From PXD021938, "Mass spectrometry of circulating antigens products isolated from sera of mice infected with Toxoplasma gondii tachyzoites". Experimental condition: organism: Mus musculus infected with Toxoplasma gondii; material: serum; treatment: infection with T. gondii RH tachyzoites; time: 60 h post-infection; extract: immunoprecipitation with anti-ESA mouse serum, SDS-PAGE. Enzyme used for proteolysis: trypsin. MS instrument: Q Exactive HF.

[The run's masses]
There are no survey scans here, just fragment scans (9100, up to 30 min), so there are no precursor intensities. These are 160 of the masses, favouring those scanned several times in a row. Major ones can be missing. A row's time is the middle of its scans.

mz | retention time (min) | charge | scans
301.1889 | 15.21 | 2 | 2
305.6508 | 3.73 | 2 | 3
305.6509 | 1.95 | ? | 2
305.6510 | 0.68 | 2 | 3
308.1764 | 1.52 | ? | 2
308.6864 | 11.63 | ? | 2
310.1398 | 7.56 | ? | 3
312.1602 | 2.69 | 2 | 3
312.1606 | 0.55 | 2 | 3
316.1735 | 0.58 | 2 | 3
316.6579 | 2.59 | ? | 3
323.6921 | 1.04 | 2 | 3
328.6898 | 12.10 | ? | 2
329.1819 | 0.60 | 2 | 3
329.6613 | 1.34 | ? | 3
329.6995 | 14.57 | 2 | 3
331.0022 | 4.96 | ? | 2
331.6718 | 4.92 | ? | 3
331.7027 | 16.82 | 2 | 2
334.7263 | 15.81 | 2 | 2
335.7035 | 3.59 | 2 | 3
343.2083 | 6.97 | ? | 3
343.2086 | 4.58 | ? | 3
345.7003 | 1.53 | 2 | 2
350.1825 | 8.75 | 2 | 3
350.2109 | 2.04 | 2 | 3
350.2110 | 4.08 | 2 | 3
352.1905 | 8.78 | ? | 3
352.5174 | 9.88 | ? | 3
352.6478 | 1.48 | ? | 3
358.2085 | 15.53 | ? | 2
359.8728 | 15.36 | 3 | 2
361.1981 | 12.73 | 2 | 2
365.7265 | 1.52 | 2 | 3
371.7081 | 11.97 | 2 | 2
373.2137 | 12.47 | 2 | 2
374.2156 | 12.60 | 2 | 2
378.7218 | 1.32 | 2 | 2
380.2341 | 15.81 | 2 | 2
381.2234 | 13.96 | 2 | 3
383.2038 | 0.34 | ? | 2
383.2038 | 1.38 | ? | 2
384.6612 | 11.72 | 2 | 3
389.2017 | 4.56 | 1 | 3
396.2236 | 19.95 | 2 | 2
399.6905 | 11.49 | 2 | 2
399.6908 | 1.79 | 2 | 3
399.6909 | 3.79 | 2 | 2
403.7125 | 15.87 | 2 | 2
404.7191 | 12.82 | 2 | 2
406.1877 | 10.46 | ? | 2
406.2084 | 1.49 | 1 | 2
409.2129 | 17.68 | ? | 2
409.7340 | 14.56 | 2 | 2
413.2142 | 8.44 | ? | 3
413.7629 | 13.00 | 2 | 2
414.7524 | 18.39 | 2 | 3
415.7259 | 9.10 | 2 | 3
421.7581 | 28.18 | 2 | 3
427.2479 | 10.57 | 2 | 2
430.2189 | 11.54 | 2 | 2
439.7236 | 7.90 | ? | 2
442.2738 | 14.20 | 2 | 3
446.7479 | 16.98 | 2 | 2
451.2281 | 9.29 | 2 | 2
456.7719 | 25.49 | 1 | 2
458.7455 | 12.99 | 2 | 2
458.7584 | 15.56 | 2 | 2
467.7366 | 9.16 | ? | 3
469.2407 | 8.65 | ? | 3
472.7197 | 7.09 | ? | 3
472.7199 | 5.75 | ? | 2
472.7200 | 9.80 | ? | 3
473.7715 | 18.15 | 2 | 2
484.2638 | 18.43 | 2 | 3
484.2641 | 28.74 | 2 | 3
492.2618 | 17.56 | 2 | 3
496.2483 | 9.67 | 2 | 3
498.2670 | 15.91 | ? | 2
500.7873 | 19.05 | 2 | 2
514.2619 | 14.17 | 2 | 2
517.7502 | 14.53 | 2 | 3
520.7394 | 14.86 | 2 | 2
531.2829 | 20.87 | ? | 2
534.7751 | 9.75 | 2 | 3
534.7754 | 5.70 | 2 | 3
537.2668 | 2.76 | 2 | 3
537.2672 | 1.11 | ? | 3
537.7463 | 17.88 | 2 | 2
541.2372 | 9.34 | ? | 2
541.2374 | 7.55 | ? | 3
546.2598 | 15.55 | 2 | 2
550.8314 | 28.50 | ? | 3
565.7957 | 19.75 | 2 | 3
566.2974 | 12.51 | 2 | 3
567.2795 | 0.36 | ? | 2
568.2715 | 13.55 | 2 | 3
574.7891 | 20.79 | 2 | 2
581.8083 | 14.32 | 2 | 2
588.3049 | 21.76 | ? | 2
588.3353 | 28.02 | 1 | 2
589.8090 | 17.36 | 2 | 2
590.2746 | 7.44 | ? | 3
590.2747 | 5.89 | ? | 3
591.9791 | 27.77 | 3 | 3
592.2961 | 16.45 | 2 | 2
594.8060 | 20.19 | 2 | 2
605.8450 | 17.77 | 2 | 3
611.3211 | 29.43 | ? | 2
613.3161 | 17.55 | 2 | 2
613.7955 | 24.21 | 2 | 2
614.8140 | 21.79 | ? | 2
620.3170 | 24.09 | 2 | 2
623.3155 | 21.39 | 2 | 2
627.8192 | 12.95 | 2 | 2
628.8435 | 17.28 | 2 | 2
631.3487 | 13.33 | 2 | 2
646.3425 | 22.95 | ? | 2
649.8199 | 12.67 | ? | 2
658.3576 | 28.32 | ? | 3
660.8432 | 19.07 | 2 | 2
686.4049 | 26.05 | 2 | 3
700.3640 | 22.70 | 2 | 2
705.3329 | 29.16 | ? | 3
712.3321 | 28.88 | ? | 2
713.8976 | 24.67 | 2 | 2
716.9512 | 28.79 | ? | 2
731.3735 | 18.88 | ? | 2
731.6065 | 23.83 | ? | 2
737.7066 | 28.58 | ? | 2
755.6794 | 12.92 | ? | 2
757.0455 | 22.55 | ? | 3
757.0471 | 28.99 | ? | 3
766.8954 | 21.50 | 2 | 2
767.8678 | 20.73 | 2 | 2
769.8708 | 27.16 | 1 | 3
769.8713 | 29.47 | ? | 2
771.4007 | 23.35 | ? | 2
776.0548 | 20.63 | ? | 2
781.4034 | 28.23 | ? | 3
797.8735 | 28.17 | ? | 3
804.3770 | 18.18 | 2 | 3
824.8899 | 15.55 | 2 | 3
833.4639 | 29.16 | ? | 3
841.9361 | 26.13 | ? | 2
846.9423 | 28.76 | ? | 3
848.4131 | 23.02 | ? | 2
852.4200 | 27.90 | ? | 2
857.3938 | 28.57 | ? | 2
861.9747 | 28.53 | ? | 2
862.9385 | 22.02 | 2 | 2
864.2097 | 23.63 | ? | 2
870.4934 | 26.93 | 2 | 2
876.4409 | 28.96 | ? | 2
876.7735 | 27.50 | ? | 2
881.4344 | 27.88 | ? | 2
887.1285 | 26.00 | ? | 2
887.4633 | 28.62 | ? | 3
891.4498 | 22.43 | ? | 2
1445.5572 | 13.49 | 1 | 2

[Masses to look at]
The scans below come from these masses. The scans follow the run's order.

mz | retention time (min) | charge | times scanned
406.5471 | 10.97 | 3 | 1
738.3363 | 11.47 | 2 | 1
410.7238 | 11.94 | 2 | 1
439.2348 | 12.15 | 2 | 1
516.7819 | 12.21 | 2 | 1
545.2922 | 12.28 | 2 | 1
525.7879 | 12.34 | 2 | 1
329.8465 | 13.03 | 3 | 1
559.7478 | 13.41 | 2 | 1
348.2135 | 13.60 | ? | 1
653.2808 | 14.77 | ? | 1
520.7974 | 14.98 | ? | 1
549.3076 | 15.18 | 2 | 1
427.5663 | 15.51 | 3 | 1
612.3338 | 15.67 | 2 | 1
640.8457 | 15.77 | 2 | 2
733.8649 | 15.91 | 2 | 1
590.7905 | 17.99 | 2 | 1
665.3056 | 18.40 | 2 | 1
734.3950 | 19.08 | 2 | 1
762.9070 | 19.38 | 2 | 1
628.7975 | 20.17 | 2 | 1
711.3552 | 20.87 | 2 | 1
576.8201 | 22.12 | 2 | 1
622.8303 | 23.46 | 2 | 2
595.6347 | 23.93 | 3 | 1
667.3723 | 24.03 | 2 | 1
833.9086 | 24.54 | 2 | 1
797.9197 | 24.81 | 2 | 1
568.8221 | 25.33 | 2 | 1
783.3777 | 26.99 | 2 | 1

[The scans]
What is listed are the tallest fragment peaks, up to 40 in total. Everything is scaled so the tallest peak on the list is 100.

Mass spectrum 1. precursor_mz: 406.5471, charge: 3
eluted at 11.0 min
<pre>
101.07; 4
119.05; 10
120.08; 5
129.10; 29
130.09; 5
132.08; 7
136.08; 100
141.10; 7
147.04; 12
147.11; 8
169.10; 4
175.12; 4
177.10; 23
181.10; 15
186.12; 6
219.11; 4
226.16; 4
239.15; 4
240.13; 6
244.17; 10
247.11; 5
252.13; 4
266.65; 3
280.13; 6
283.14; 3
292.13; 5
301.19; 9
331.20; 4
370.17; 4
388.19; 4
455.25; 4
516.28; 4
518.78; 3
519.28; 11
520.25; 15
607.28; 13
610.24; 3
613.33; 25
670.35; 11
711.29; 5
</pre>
What it could be: no confident match

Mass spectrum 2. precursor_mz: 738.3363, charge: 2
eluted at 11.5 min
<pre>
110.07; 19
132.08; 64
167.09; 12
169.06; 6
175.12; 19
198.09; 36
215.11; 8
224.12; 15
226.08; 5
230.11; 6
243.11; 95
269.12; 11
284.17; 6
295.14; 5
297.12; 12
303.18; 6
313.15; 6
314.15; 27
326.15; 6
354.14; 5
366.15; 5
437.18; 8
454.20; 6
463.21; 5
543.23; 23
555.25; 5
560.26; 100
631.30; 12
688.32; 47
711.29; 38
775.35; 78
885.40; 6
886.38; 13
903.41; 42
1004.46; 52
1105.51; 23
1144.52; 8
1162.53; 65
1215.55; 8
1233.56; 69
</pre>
What it could be:
#1 [+57.0215]-GQAGTTQSGAPC[+57.0215]QR (60%)
Matched peaks:
  175.12 y1
  303.18 y2
  463.21 y3
  560.26 y4
  631.30 y5
  688.32 y6
  775.35 y7
  903.41 y8
  1004.46 y9
  1105.51 y10
  1162.53 y11
  1233.56 y12
  243.11 b2
  314.15 b3
  543.23 y4-NH3
  885.40 y8-H2O
  886.38 y8-NH3
  1144.52 y11-H2O
  1215.55 y12-H2O
  226.08 b2-NH3
  297.12 b3-NH3
  354.14 b4-NH3
  454.20 b5-H2O
  555.25 b6-H2O
  215.11 a2
  230.11 int. TQ
  313.15 int. SGAP

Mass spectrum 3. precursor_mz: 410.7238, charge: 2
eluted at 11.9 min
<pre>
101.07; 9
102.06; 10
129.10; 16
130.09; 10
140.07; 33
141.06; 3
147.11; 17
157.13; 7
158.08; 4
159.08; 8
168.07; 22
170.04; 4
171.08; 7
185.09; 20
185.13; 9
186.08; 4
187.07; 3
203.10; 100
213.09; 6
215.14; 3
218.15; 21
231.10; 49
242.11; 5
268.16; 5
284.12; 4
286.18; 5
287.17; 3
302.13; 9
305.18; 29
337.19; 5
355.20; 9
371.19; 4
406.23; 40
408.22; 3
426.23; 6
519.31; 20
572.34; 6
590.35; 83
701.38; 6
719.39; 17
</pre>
What it could be:
#1 TEALTSAK (99%)
Matched peaks:
  147.11 y1
  218.15 y2
  305.18 y3
  406.23 y4
  519.31 y5
  590.35 y6
  719.39 y7
  231.10 b2
  302.13 b3
  129.10 y1-H2O
  130.09 y1-NH3
  287.17 y3-H2O
  572.34 y6-H2O
  701.38 y7-H2O
  213.09 b2-H2O
  284.12 b3-H2O
  203.10 a2
  141.06 int. SA-H2O
  157.13 int. AL-CO
  159.08 int. SA
  185.13 int. AL
  215.14 int. LT
  268.16 int. ALT-H2O
  286.18 int. ALT
  102.06 imm E

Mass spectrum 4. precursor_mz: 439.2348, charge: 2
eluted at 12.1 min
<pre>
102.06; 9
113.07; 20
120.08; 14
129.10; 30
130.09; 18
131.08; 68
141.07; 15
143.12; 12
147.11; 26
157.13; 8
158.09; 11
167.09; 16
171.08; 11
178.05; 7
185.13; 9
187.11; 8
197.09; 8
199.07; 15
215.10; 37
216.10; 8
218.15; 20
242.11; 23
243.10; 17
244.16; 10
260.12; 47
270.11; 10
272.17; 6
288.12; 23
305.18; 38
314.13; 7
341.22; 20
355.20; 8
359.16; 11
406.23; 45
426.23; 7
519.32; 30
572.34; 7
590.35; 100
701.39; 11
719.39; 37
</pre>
Compared with scan 3, this peptide measures about 57.02 Da heavier. Recurring here: that scan's y1, y2, y3, y4, y5, y6 and y7. Shifted by that mass: scan 3's b2 to 288.12, b3 to 359.16.
What it could be:
#1 [+57.0215]-TEALTSAK (85%)
Matched peaks:
  147.11 y1
  218.15 y2
  305.18 y3
  406.23 y4
  519.32 y5
  590.35 y6
  719.39 y7
  288.12 b2
  359.16 b3
  129.10 y1-H2O
  130.09 y1-NH3
  572.34 y6-H2O
  701.39 y7-H2O
  270.11 b2-H2O
  131.08 a1
  260.12 a2
  157.13 int. AL-CO
  185.13 int. AL
  102.06 imm E

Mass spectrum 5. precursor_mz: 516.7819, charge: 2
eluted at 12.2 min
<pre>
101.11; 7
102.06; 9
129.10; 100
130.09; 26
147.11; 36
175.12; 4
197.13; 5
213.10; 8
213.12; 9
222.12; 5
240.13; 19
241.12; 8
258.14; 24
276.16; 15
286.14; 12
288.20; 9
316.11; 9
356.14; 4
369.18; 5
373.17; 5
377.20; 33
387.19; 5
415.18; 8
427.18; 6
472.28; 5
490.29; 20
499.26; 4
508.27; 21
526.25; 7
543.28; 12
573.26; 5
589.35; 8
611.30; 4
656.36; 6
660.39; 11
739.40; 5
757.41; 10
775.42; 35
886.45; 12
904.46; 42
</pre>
What it could be:
#1 KEDAVLTEK (99%)
Matched peaks:
  147.11 y1
  276.16 y2
  377.20 y3
  490.29 y4
  589.35 y5
  660.39 y6
  775.42 y7
  904.46 y8
  258.14 b2
  373.17 b3
  543.28 b5
  656.36 b6
  757.41 b7
  886.45 b8
  129.10 y1-H2O
  130.09 y1-NH3
  472.28 y4-H2O
  240.13 b2-H2O
  241.12 b2-NH3
  356.14 b3-NH3
  427.18 b4-NH3
  526.25 b5-NH3
  739.40 b7-H2O
  101.11 a1
  508.27 precursor-NH3(2+)
  286.14 int. DAV
  316.11 int. EDA
  415.18 int. EDAV
  102.06 imm E

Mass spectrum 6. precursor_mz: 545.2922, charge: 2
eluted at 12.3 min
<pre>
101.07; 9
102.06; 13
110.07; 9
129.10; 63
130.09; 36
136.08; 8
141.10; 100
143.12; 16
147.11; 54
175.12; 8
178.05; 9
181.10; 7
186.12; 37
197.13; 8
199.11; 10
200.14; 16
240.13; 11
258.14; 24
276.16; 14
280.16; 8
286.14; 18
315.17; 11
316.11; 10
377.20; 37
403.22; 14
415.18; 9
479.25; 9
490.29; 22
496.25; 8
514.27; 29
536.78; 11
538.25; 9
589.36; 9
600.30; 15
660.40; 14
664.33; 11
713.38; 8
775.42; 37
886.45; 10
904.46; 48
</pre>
Compared with scan 5, the neutral mass is about 57.02 Da heavier. Shared peaks include scan 5's y1, y2, y3, y4, y5, y6, y7 and y8. Shifted by that mass: scan 5's b2 to 315.17, b5 to 600.30, b6 to 713.38.
What it could be:
#1 [+57.0215]-KEDAVLTEK (85%)
#2 K[+57.0215]EDAVLTEK (5%)
The fragments leave the site open.
Matched peaks (top candidate):
  147.11 y1
  276.16 y2
  377.20 y3
  490.29 y4
  589.36 y5
  660.40 y6
  775.42 y7
  904.46 y8
  186.12 b1
  315.17 b2
  600.30 b5
  713.38 b6
  129.10 y1-H2O
  130.09 y1-NH3
  258.14 y2-H2O
  886.45 y8-H2O
  536.78 precursor-NH3(2+)
  286.14 int. DAV
  316.11 int. EDA
  415.18 int. EDAV
  102.06 imm E

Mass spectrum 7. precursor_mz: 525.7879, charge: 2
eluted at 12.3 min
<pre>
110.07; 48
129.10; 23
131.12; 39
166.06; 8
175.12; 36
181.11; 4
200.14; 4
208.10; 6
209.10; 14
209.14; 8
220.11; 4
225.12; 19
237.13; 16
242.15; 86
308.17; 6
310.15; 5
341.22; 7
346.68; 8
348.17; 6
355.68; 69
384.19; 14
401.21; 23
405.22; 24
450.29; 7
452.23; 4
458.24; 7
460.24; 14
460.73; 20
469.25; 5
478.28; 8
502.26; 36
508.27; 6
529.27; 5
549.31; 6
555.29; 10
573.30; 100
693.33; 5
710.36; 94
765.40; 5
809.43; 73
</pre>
What it could be:
#1 LQVHATPER (99%)
Matched peaks:
  175.12 y1
  401.21 y3
  502.26 y4
  573.30 y5
  710.36 y6
  355.68 y6(2+)
  809.43 y7
  405.22 y7(2+)
  469.25 y8(2+)
  242.15 b2
  341.22 b3
  478.28 b4
  549.31 b5
  384.19 y3-NH3
  555.29 y5-H2O
  693.33 y6-NH3
  346.68 y6-H2O(2+)
  460.24 y8-H2O(2+)
  460.73 y8-NH3(2+)
  225.12 b2-NH3
  450.29 a4
  181.11 int. HA-CO
  209.10 int. HA
  209.14 int. VH-CO
  237.13 int. VH
  308.17 int. VHA
  310.15 int. HAT
  110.07 imm H

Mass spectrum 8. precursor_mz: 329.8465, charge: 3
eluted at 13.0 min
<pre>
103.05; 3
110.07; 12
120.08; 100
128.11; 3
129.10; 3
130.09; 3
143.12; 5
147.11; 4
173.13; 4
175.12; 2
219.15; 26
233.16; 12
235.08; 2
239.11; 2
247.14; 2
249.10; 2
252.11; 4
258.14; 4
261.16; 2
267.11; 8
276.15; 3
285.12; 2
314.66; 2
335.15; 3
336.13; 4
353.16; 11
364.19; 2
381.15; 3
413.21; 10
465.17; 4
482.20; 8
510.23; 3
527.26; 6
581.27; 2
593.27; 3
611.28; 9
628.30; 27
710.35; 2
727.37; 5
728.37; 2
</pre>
What it could be:
#1 LFVTNHEK (99%)
Matched peaks:
  147.11 y1
  276.15 y2
  413.21 y3
  527.26 y4
  628.30 y5
  314.66 y5(2+)
  727.37 y6
  364.19 y6(2+)
  261.16 b2
  129.10 y1-H2O
  130.09 y1-NH3
  258.14 y2-H2O
  510.23 y4-NH3
  611.28 y5-NH3
  710.35 y6-NH3
  233.16 a2
  219.15 int. FV-CO
  239.11 int. HE-CO
  247.14 int. FV
  249.10 int. HE-H2O
  252.11 int. NH
  267.11 int. HE
  335.15 int. TNH-H2O
  353.16 int. TNH
  381.15 int. NHE
  482.20 int. TNHE
  110.07 imm H
  120.08 imm F

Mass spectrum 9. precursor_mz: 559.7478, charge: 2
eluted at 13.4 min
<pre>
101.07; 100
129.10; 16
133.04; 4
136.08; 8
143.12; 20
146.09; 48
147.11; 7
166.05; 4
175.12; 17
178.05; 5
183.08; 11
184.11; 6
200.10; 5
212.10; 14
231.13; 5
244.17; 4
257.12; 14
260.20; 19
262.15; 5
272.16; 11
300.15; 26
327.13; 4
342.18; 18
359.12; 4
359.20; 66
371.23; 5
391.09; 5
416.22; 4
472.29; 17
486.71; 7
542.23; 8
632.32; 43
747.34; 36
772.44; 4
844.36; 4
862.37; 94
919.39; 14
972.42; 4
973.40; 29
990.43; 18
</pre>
What it could be:
#1 [+57.0215]-AQDDC[+57.0215]LPSR (85%)
Matched peaks:
  175.12 y1
  262.15 y2
  359.20 y3
  472.29 y4
  632.32 y5
  747.34 y6
  862.37 y7
  990.43 y8
  257.12 b2
  342.18 y3-NH3
  844.36 y7-H2O
  972.42 y8-H2O
  973.40 y8-NH3
  486.71 y8-H2O(2+)
  101.07 a1
  359.12 int. QDD
  391.09 int. DDC[+57.0215]
  133.04 imm C(cam)

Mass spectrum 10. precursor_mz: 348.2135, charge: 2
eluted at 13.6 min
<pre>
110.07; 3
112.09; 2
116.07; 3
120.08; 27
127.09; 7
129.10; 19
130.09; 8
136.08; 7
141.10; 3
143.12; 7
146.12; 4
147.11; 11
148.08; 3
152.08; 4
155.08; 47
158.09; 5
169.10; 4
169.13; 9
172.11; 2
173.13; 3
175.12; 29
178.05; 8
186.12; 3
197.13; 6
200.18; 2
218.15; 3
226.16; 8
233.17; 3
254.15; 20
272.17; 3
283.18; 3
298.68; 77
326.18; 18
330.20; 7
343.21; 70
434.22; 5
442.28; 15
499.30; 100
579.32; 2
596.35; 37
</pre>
What it could be:
#1 VPGVPAR (98%)
Matched peaks:
  175.12 y1
  343.21 y3
  442.28 y4
  499.30 y5
  596.35 y6
  298.68 y6(2+)
  197.13 b2
  254.15 b3
  158.09 y1-NH3
  326.18 y3-NH3
  579.32 y6-NH3
  169.13 a2
  226.16 a3
  127.09 int. PG-CO
  141.10 int. PA-CO
  155.08 int. PG
  169.10 int. PA
  112.09 imm R-NH3

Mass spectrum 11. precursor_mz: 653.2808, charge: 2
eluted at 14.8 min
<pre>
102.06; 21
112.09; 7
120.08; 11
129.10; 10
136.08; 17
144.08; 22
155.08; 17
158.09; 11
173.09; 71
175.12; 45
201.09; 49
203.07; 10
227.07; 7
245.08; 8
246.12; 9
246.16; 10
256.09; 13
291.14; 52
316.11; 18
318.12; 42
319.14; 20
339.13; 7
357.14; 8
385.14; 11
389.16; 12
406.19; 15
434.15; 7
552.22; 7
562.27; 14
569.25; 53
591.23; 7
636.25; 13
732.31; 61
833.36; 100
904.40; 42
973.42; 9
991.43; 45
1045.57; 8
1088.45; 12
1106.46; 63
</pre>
What it could be:
#1 AQDSATYYC[+57.0215]AR (99%)
Matched peaks:
  175.12 y1
  246.16 y2
  406.19 y3
  569.25 y4
  732.31 y5
  833.36 y6
  904.40 y7
  991.43 y8
  1106.46 y9
  158.09 y1-NH3
  389.16 y3-NH3
  552.22 y4-NH3
  973.42 y8-H2O
  1088.45 y9-H2O
  385.14 b4-NH3
  155.08 int. AT-H2O
  173.09 int. AT
  203.07 int. DS
  112.09 imm R-NH3
  136.08 imm Y

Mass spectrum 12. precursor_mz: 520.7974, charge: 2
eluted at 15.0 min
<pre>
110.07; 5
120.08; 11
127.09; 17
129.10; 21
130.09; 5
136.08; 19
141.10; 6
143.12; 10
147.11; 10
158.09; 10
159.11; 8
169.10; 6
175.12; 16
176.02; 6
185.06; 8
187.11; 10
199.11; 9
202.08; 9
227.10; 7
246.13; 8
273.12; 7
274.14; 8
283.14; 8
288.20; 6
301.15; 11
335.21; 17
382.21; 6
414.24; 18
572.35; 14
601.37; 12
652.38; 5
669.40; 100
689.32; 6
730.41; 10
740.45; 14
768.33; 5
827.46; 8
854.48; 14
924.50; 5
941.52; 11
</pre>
What it could be:
#1 VSNAPGVQIR (99%)
Matched peaks:
  175.12 y1
  288.20 y2
  572.35 y5
  669.40 y6
  335.21 y6(2+)
  740.45 y7
  854.48 y8
  941.52 y9
  187.11 b2
  301.15 b3
  158.09 y1-NH3
  652.38 y6-NH3
  924.50 y9-NH3
  169.10 b2-H2O
  283.14 b3-H2O
  159.11 a2
  202.08 int. SN
  273.12 int. SNA
  382.21 int. PGVQ

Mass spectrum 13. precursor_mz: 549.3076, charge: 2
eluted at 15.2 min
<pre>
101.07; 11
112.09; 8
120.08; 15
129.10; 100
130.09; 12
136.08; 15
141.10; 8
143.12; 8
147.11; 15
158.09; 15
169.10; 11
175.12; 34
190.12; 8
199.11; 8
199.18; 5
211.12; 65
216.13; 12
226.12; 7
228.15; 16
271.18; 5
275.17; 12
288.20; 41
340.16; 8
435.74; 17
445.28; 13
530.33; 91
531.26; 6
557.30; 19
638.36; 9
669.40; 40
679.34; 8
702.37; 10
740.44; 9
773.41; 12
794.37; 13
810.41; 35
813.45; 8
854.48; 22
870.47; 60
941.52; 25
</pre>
Relative to scan 12, this peptide measures about 57.02 Da heavier. Shared peaks include that scan's y1, y2, y6, y7, y8 and y9.
What it could be:
#1 [+57.0215]-VSNAPGVQIR (90%)
Matched peaks:
  175.12 y1
  288.20 y2
  669.40 y6
  740.44 y7
  854.48 y8
  941.52 y9
  810.41 b8
  158.09 y1-NH3
  271.18 y2-NH3
  226.12 b2-H2O
  340.16 b3-H2O
  129.10 a1
  216.13 a2
  141.10 int. AP-CO
  169.10 int. AP
  101.07 imm Q
  112.09 imm R-NH3

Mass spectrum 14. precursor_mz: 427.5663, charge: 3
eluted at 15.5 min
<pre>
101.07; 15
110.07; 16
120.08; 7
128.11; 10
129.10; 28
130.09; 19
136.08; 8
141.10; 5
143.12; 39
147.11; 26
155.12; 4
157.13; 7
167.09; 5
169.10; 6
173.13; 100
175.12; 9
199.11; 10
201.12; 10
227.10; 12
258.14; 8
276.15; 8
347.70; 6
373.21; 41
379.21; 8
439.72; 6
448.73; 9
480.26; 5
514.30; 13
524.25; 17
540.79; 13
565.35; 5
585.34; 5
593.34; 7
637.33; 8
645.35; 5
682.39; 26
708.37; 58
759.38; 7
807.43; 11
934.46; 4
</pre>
What it could be:
#1 TVAIHTLD[+57.0215]PEK (60%)
#2 TVAIH[+57.0215]TLDPEK (10%)
The fragments leave the site open.
Matched peaks (top candidate):
  147.11 y1
  276.15 y2
  373.21 y3
  759.38 y6
  448.73 y7(2+)
  540.79 y9(2+)
  201.12 b2
  129.10 y1-H2O
  130.09 y1-NH3
  258.14 y2-H2O
  439.72 y7-H2O(2+)
  173.13 a2
  199.11 int. PE-CO
  227.10 int. PE
  524.25 int. HTLD[+57.0215]
  110.07 imm H

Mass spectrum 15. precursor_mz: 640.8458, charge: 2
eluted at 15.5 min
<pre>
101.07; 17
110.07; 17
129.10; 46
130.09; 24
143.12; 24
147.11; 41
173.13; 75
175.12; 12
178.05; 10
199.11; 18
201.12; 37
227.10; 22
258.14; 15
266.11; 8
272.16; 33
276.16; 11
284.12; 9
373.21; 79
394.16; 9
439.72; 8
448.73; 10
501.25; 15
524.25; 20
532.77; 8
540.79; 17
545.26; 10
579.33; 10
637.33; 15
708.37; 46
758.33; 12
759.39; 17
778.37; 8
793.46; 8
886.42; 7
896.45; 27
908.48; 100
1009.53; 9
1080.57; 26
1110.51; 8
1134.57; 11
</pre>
What it could be:
#1 TVAIH[+57.0215]TLDPEK (50%)
#2 TVAIHTLD[+57.0215]PEK (25%)
The fragments leave the site open.
Matched peaks (top candidate):
  147.11 y1
  276.16 y2
  373.21 y3
  896.45 y7
  448.73 y7(2+)
  1009.53 y8
  1080.57 y9
  540.79 y9(2+)
  201.12 b2
  272.16 b3
  579.33 b5
  793.46 b7
  908.48 b8
  1134.57 b10
  129.10 y1-H2O
  130.09 y1-NH3
  258.14 y2-H2O
  439.72 y7-H2O(2+)
  173.13 a2
  199.11 int. PE-CO
  227.10 int. PE
  524.25 int. H[+57.0215]TLD
  110.07 imm H

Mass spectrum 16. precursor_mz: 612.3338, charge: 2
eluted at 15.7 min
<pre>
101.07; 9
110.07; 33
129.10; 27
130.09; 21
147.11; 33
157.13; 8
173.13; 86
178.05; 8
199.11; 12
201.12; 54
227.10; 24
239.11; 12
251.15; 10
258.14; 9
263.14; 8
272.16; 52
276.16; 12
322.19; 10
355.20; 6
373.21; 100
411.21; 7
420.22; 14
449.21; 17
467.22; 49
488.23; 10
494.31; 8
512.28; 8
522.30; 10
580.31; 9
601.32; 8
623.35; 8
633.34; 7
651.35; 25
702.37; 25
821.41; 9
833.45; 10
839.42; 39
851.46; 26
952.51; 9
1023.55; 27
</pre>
What it could be:
#1 TVAIHTLDPEK (99%)
Matched peaks:
  147.11 y1
  276.16 y2
  373.21 y3
  488.23 y4
  601.32 y5
  702.37 y6
  839.42 y7
  420.22 y7(2+)
  952.51 y8
  1023.55 y9
  512.28 y9(2+)
  201.12 b2
  272.16 b3
  522.30 b5
  623.35 b6
  851.46 b8
  129.10 y1-H2O
  130.09 y1-NH3
  258.14 y2-H2O
  355.20 y3-H2O
  821.41 y7-H2O
  411.21 y7-H2O(2+)
  833.45 b8-H2O
  173.13 a2
  494.31 a5
  199.11 int. PE-CO
  227.10 int. PE
  239.11 int. HT
  251.15 int. IH
  322.19 int. AIH
  467.22 int. HTLD
  110.07 imm H

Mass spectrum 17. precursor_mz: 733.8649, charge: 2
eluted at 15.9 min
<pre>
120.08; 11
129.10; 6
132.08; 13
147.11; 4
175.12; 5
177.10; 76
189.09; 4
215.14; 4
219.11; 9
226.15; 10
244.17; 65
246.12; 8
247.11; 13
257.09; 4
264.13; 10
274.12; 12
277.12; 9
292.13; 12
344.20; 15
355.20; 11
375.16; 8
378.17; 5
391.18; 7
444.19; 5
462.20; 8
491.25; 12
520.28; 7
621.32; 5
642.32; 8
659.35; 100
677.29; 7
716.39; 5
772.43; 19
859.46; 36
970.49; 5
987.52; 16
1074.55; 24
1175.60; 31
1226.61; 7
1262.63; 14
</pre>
What it could be:
#1 [+57.0215]-FSTSQSLPASQTR (85%)
Matched peaks:
  175.12 y1
  491.25 y4
  659.35 y6
  772.43 y7
  859.46 y8
  987.52 y9
  1074.55 y10
  1175.60 y11
  1262.63 y12
  292.13 b2
  642.32 y6-NH3
  970.49 y9-NH3
  274.12 b2-H2O
  375.16 b3-H2O
  462.20 b4-H2O
  677.29 b6-H2O
  177.10 a1
  264.13 a2
  189.09 int. ST
  120.08 imm F

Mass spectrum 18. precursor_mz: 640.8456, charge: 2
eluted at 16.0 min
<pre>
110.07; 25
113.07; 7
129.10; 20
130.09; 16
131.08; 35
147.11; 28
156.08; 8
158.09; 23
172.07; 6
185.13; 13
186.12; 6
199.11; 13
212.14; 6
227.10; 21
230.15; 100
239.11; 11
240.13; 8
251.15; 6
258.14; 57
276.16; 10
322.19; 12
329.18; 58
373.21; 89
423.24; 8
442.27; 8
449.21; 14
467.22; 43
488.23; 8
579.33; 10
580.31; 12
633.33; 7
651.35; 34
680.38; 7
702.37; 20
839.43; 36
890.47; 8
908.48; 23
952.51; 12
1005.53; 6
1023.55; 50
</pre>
Relative to scan 16, this peptide measures about 57.02 Da heavier. Shared peaks include that scan's y1, y2, y3, y4, y6, y7, y8 and y9. Moved by the same mass: that scan's b2 to 258.14, b3 to 329.18, b5 to 579.33, b6 to 680.38, b8 to 908.48.
What it could be:
#1 [+57.0215]-TVAIHTLDPEK (70%)
Matched peaks:
  147.11 y1
  276.16 y2
  373.21 y3
  488.23 y4
  702.37 y6
  839.43 y7
  952.51 y8
  1023.55 y9
  258.14 b2
  329.18 b3
  442.27 b4
  579.33 b5
  680.38 b6
  908.48 b8
  129.10 y1-H2O
  130.09 y1-NH3
  240.13 b2-H2O
  890.47 b8-H2O
  131.08 a1
  230.15 a2
  185.13 int. AI
  199.11 int. PE-CO
  227.10 int. PE
  239.11 int. HT
  251.15 int. IH
  322.19 int. AIH
  423.24 int. AIHT
  467.22 int. HTLD
  110.07 imm H

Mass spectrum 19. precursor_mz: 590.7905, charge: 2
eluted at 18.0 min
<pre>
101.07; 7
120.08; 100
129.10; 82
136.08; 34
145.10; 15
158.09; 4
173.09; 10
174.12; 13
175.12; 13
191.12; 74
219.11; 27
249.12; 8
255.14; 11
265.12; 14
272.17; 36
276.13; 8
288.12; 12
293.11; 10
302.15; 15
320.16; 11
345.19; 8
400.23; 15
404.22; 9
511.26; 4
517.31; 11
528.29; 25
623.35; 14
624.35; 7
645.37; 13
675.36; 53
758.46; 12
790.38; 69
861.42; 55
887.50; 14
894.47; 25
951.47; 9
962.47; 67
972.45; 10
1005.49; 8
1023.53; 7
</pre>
What it could be:
#1 AFTADFQQPR (99%)
Matched peaks:
  175.12 y1
  272.17 y2
  400.23 y3
  528.29 y4
  675.36 y5
  790.38 y6
  861.42 y7
  962.47 y8
  219.11 b2
  320.16 b3
  158.09 y1-NH3
  255.14 y2-NH3
  511.26 y4-NH3
  302.15 b3-H2O
  191.12 a2
  145.10 int. TA-CO
  173.09 int. TA
  249.12 int. FT
  276.13 int. FQ
  288.12 int. TAD
  101.07 imm Q
  120.08 imm F

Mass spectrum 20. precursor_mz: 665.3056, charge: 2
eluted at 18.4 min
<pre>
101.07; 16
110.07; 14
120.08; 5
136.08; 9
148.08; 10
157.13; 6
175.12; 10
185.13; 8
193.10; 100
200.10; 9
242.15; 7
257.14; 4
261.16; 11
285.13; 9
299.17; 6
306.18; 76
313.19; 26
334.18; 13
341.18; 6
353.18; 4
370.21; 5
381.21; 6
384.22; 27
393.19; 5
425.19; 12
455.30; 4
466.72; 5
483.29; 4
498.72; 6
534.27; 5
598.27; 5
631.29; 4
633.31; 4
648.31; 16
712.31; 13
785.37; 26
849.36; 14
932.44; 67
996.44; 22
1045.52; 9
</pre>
What it could be:
#1 [+57.0215]-YIFHNFM[+15.9949]ER (70%)
Matched peaks:
  175.12 y1
  598.27 y4
  712.31 y5
  849.36 y6
  425.19 y6(2+)
  996.44 y7
  498.72 y7(2+)
  334.18 b2
  534.27 y4-CH4SO
  648.31 y5-CH4SO
  785.37 y6-CH4SO
  393.19 y6-CH4SO(2+)
  932.44 y7-CH4SO
  466.72 y7-CH4SO(2+)
  1045.52 y8-CH4SO
  193.10 a1
  306.18 a2
  633.31 precursor-CH4SO(2+)
  257.14 int. FH-CO
  261.16 int. IF
  285.13 int. FH
  110.07 imm H
  120.08 imm F
  136.08 imm Y

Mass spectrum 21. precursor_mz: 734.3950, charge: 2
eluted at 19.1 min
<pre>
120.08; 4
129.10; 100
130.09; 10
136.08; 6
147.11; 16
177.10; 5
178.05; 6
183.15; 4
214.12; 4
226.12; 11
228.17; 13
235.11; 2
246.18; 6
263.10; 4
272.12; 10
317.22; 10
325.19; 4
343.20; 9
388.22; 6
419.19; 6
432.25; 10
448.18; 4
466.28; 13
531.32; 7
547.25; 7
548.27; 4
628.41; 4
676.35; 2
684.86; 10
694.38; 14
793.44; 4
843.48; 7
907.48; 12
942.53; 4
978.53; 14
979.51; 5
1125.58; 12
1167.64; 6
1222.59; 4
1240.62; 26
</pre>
What it could be:
#1 VKDFANVYVDAVK (99%)
Matched peaks:
  147.11 y1
  246.18 y2
  317.22 y3
  432.25 y4
  531.32 y5
  694.38 y6
  793.44 y7
  907.48 y8
  978.53 y9
  1125.58 y10
  1240.62 y11
  684.86 y12(2+)
  228.17 b2
  343.20 b3
  129.10 y1-H2O
  130.09 y1-NH3
  388.22 y7-H2O(2+)
  676.35 y12-NH3(2+)
  325.19 b3-H2O
  214.12 int. NV
  235.11 int. DF-CO
  263.10 int. DF
  448.18 int. DFAN
  120.08 imm F
  136.08 imm Y

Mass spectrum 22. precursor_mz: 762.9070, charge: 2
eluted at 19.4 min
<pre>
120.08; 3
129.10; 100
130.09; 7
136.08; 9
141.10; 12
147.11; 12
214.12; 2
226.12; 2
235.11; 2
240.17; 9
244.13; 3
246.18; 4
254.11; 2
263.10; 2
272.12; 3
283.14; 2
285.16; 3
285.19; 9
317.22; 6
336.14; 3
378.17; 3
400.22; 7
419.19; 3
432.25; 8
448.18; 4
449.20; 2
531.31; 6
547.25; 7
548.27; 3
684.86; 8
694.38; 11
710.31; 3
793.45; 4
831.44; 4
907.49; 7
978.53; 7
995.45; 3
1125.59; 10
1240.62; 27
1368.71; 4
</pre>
Against scan 21, this peptide measures about 57.02 Da heavier. The peaks in common include that scan's y5, y6, y7, y8, y9, y10, y11 and y12(2+). Shifted by that mass: scan 21's b2 to 285.19, b3 to 400.22.
What it could be:
#1 [+57.0215]-VKDFANVYVDAVK (90%)
Matched peaks:
  147.11 y1
  246.18 y2
  317.22 y3
  432.25 y4
  531.31 y5
  694.38 y6
  793.45 y7
  907.49 y8
  978.53 y9
  1125.59 y10
  1240.62 y11
  1368.71 y12
  684.86 y12(2+)
  285.19 b2
  400.22 b3
  831.44 b7
  130.09 y1-NH3
  129.10 a1
  214.12 int. NV
  235.11 int. DF-CO
  244.13 int. KD
  263.10 int. DF
  285.16 int. ANV
  378.17 int. YVD
  449.20 int. YVDA
  120.08 imm F
  136.08 imm Y

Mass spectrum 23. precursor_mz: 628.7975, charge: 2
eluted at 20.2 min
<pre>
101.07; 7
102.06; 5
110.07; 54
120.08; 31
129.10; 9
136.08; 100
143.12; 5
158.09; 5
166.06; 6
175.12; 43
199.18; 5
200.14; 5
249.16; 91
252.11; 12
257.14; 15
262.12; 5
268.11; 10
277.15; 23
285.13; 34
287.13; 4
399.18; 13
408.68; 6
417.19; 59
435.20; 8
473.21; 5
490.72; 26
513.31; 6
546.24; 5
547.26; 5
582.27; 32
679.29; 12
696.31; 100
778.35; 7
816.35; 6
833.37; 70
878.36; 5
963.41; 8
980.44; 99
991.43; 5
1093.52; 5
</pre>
What it could be:
#1 YIFHNFMER (99%)
Matched peaks:
  175.12 y1
  435.20 y3
  582.27 y4
  696.31 y5
  833.37 y6
  417.19 y6(2+)
  980.44 y7
  490.72 y7(2+)
  1093.52 y8
  547.26 y8(2+)
  277.15 b2
  158.09 y1-NH3
  287.13 y2-NH3
  679.29 y5-NH3
  816.35 y6-NH3
  408.68 y6-NH3(2+)
  963.41 y7-NH3
  249.16 a2
  252.11 int. HN
  257.14 int. FH-CO
  262.12 int. NF
  285.13 int. FH
  399.18 int. FHN
  546.24 int. FHNF
  102.06 imm E
  110.07 imm H
  120.08 imm F
  136.08 imm Y

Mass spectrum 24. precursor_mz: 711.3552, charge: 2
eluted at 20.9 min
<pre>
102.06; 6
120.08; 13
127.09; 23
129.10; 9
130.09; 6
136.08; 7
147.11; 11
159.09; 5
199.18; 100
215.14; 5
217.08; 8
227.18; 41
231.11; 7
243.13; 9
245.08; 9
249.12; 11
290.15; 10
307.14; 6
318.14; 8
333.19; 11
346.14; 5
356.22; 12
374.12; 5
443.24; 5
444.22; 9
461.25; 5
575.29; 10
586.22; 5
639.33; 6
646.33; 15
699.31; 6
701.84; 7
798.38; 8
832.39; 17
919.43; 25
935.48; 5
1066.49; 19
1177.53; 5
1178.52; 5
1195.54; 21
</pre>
What it could be:
#1 LIEFSGEANQWK (99%)
Matched peaks:
  147.11 y1
  333.19 y2
  461.25 y3
  575.29 y4
  646.33 y5
  832.39 y7
  919.43 y8
  1066.49 y9
  1195.54 y10
  227.18 b2
  356.22 b3
  129.10 y1-H2O
  130.09 y1-NH3
  443.24 y3-H2O
  444.22 y3-NH3
  1177.53 y10-H2O
  1178.52 y10-NH3
  199.18 a2
  215.14 int. IE-CO
  243.13 int. IE
  102.06 imm E
  120.08 imm F
  159.09 imm W

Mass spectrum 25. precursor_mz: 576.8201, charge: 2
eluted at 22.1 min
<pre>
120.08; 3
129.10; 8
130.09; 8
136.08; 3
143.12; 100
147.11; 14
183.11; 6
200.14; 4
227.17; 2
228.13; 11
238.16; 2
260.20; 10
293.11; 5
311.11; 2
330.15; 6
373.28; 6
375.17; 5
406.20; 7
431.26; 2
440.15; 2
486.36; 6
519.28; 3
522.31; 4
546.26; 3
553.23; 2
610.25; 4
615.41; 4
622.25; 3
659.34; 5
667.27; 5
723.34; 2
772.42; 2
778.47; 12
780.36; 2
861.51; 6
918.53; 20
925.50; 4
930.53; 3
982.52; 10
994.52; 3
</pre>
What it could be:
#1 [+57.0215]-LGM[+15.9949]YELLLK (90%)
Matched peaks:
  147.11 y1
  260.20 y2
  373.28 y3
  486.36 y4
  615.41 y5
  778.47 y6
  925.50 y7
  982.52 y8
  228.13 b2
  375.17 b3
  667.27 b5
  780.36 b6
  129.10 y1-H2O
  130.09 y1-NH3
  861.51 y7-CH4SO
  918.53 y8-CH4SO
  143.12 a1
  200.14 a2
  227.17 int. LL
  293.11 int. YE
  311.11 int. M[+15.9949]Y
  406.20 int. YEL
  440.15 int. M[+15.9949]YE
  553.23 int. M[+15.9949]YEL
  136.08 imm Y

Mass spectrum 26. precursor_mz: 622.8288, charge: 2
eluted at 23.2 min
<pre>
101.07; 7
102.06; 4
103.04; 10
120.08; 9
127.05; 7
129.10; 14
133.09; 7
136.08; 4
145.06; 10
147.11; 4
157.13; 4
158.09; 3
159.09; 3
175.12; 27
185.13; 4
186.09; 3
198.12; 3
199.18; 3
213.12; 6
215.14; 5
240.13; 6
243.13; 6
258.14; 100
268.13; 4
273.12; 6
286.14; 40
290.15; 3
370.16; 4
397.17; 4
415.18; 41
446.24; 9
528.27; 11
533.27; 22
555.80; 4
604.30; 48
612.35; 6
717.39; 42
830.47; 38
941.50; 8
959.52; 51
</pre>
What it could be:
#1 D[+57.0215]LELLASGVDR (45%)
#2 [+57.0215]-DLELLASGVDR (25%)
The fragments leave the site open.
Matched peaks (top candidate):
  175.12 y1
  290.15 y2
  446.24 y4
  533.27 y5
  604.30 y6
  717.39 y7
  830.47 y8
  959.52 y9
  286.14 b2
  415.18 b3
  528.27 b4
  158.09 y1-NH3
  273.12 y2-NH3
  941.50 y9-H2O
  268.13 b2-H2O
  397.17 b3-H2O
  145.06 a1
  258.14 a2
  157.13 int. LA-CO
  185.13 int. LA
  215.14 int. LE-CO
  243.13 int. LE
  102.06 imm E

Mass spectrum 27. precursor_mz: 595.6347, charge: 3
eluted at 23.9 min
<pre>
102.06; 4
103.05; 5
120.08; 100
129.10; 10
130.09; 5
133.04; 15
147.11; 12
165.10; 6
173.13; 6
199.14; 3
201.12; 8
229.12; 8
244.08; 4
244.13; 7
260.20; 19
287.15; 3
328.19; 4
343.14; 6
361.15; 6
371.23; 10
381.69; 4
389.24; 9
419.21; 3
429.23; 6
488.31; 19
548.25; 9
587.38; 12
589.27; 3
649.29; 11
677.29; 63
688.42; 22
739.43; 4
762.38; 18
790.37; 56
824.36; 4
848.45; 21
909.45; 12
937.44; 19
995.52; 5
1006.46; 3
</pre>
What it could be:
#1 FRDEELFC[+57.0215]TVVELK (99%)
Matched peaks:
  147.11 y1
  260.20 y2
  389.24 y3
  488.31 y4
  587.38 y5
  688.42 y6
  848.45 y7
  995.52 y8
  419.21 b3
  548.25 b4
  677.29 b5
  790.37 b6
  937.44 b7
  649.29 b10(2+)
  129.10 y1-H2O
  130.09 y1-NH3
  371.23 y3-H2O
  287.15 b2-NH3
  762.38 a6
  909.45 a7
  173.13 int. TV-CO
  199.14 int. VV
  201.12 int. TV
  229.12 int. VE
  328.19 int. VVE
  343.14 int. C[+57.0215]TV-H2O
  361.15 int. C[+57.0215]TV
  429.23 int. TVVE
  102.06 imm E
  120.08 imm F
  133.04 imm C(cam)

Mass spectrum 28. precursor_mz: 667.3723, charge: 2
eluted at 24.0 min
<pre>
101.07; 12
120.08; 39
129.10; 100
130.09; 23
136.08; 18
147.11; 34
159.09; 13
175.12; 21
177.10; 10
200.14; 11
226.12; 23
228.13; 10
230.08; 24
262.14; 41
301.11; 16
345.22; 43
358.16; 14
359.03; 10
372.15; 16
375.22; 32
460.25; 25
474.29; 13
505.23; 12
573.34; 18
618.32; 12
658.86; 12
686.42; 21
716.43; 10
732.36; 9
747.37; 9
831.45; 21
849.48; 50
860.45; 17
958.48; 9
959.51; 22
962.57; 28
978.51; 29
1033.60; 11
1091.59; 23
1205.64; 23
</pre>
What it could be:
#1 KNLFDELVLDK (99%)
Matched peaks:
  147.11 y1
  262.14 y2
  375.22 y3
  474.29 y4
  831.45 y7
  978.51 y8
  1091.59 y9
  1205.64 y10
  618.32 b5
  747.37 b6
  860.45 b7
  129.10 y1-H2O
  130.09 y1-NH3
  226.12 b2-NH3
  658.86 precursor-NH3(2+)
  200.14 int. NL-CO
  228.13 int. NL
  358.16 int. DEL
  505.23 int. LFDE
  120.08 imm F

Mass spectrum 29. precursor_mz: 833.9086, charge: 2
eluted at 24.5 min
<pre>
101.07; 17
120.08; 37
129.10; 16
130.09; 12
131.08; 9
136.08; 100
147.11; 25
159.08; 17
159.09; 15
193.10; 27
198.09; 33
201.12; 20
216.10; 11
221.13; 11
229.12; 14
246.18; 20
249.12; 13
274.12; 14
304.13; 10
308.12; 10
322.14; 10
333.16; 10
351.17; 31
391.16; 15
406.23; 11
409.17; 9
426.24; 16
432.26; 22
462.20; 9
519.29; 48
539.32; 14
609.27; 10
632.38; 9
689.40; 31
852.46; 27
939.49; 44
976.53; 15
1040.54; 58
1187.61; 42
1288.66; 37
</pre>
What it could be:
#1 ASGYTFTSYGISWVK (99%)
Matched peaks:
  147.11 y1
  246.18 y2
  432.26 y3
  519.29 y4
  632.38 y5
  689.40 y6
  852.46 y7
  939.49 y8
  1040.54 y9
  1187.61 y10
  1288.66 y11
  159.08 b2
  216.10 b3
  129.10 y1-H2O
  130.09 y1-NH3
  198.09 b3-H2O
  462.20 b5-H2O
  609.27 b6-H2O
  131.08 a2
  201.12 int. IS
  221.13 int. TF-CO
  249.12 int. TF
  274.12 int. SW
  304.13 int. GYT-H2O
  308.12 int. SGY
  322.14 int. GYT
  409.17 int. SGYT
  120.08 imm F
  136.08 imm Y
  159.09 imm W

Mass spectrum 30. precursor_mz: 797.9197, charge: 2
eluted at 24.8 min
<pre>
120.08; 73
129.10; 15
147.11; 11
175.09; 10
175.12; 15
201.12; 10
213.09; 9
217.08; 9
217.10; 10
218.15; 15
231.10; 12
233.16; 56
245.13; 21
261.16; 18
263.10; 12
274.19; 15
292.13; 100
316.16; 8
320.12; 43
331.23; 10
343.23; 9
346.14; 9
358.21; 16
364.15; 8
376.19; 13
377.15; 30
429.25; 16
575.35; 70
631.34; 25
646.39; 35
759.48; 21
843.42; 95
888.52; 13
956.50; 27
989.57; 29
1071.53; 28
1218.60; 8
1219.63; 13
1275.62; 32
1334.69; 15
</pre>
What it could be:
#1 IFDTETEIAPFIAK (99%)
Matched peaks:
  147.11 y1
  218.15 y2
  331.23 y3
  575.35 y5
  646.39 y6
  759.48 y7
  888.52 y8
  989.57 y9
  1334.69 y12
  261.16 b2
  376.19 b3
  129.10 y1-H2O
  201.12 y2-NH3
  233.16 a2
  213.09 int. TE-H2O
  231.10 int. TE
  245.13 int. PF
  263.10 int. FD
  316.16 int. APF
  346.14 int. FDT-H2O
  358.21 int. PFI
  364.15 int. FDT
  429.25 int. IAPF
  120.08 imm F

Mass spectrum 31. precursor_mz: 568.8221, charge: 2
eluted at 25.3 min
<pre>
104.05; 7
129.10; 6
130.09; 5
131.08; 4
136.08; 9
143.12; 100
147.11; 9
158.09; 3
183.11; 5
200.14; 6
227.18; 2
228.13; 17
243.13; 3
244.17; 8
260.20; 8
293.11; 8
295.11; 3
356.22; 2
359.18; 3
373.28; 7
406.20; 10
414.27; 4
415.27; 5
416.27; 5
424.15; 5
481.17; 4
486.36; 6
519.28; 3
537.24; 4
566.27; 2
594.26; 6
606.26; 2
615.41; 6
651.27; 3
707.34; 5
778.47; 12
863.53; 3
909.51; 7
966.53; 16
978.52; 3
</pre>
Against scan 25, the neutral mass is about 16.00 Da lighter. Shared peaks include that scan's b2, y1, y2, y3, y4, y5 and y6. Shifted by that mass: scan 25's b3 to 359.18, b5 to 651.27, y7 to 909.51, y8 to 966.53.
What it could be:
#1 [+57.0215]-LGMYELLLK (85%)
Matched peaks:
  147.11 y1
  260.20 y2
  373.28 y3
  486.36 y4
  615.41 y5
  778.47 y6
  909.51 y7
  966.53 y8
  228.13 b2
  359.18 b3
  651.27 b5
  129.10 y1-H2O
  130.09 y1-NH3
  143.12 a1
  200.14 a2
  227.18 int. LL
  243.13 int. EL
  293.11 int. YE
  295.11 int. MY
  356.22 int. ELL
  406.20 int. YEL
  424.15 int. MYE
  481.17 int. GMYE
  519.28 int. YELL
  537.24 int. MYEL
  104.05 imm M
  136.08 imm Y

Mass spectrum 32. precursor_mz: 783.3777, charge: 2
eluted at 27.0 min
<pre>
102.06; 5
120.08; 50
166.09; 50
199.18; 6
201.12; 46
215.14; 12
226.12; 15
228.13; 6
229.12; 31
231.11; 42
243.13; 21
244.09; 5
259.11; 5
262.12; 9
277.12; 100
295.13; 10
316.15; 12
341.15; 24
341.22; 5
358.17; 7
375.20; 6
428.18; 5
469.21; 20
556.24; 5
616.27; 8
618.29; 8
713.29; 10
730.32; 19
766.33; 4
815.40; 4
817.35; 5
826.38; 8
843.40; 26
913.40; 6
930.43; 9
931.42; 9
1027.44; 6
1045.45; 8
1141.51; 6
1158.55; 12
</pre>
What it could be:
#1 DLSPQDQFNLIEF (99%)
Matched peaks:
  166.09 y1
  295.13 y2
  229.12 b2
  316.15 b3
  931.42 b8
  1045.45 b9
  1158.55 b10
  277.12 y2-H2O
  766.33 b7-H2O
  913.40 b8-H2O
  1027.44 b9-H2O
  1141.51 b10-NH3
  201.12 a2
  215.14 int. IE-CO
  226.12 int. PQ
  228.13 int. NL
  243.13 int. IE
  244.09 int. QD
  262.12 int. FN
  341.15 int. PQD
  341.22 int. NLI
  375.20 int. FNL
  428.18 int. SPQD
  469.21 int. PQDQ
  616.27 int. PQDQF
  730.32 int. PQDQFN
  102.06 imm E
  120.08 imm F

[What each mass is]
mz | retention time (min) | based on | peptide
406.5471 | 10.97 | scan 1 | no label
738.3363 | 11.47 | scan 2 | [+57.0215]-GQAGTTQSGAPC[+57.0215]QR (uncertain)
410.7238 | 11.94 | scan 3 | TEALTSAK
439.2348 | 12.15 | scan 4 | [+57.0215]-TEALTSAK
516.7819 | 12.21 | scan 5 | KEDAVLTEK
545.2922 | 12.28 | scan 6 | [+57.0215]-KEDAVLTEK (site uncertain)
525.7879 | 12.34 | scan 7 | LQVHATPER
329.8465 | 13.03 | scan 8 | LFVTNHEK
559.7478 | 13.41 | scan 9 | [+57.0215]-AQDDC[+57.0215]LPSR
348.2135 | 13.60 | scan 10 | VPGVPAR
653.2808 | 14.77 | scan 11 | AQDSATYYC[+57.0215]AR
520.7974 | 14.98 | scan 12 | VSNAPGVQIR
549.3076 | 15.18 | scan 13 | [+57.0215]-VSNAPGVQIR
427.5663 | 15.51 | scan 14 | TVAIHTLD[+57.0215]PEK (uncertain)
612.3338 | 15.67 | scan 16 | TVAIHTLDPEK
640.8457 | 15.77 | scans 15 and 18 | [+57.0215]-TVAIHTLDPEK (uncertain)
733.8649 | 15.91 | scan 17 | [+57.0215]-FSTSQSLPASQTR
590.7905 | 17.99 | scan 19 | AFTADFQQPR
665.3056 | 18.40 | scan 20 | [+57.0215]-YIFHNFM[+15.9949]ER (uncertain)
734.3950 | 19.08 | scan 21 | VKDFANVYVDAVK
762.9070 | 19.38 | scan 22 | [+57.0215]-VKDFANVYVDAVK
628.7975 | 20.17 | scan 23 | YIFHNFMER
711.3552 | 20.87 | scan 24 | LIEFSGEANQWK
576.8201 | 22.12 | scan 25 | [+57.0215]-LGM[+15.9949]YELLLK
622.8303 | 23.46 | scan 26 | D[+57.0215]LELLASGVDR (only a guess)
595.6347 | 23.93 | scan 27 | FRDEELFC[+57.0215]TVVELK
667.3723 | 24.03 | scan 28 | KNLFDELVLDK
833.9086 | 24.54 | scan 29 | ASGYTFTSYGISWVK
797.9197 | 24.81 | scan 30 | IFDTETEIAPFIAK
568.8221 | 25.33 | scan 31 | [+57.0215]-LGMYELLLK
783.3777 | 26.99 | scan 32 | DLSPQDQFNLIEF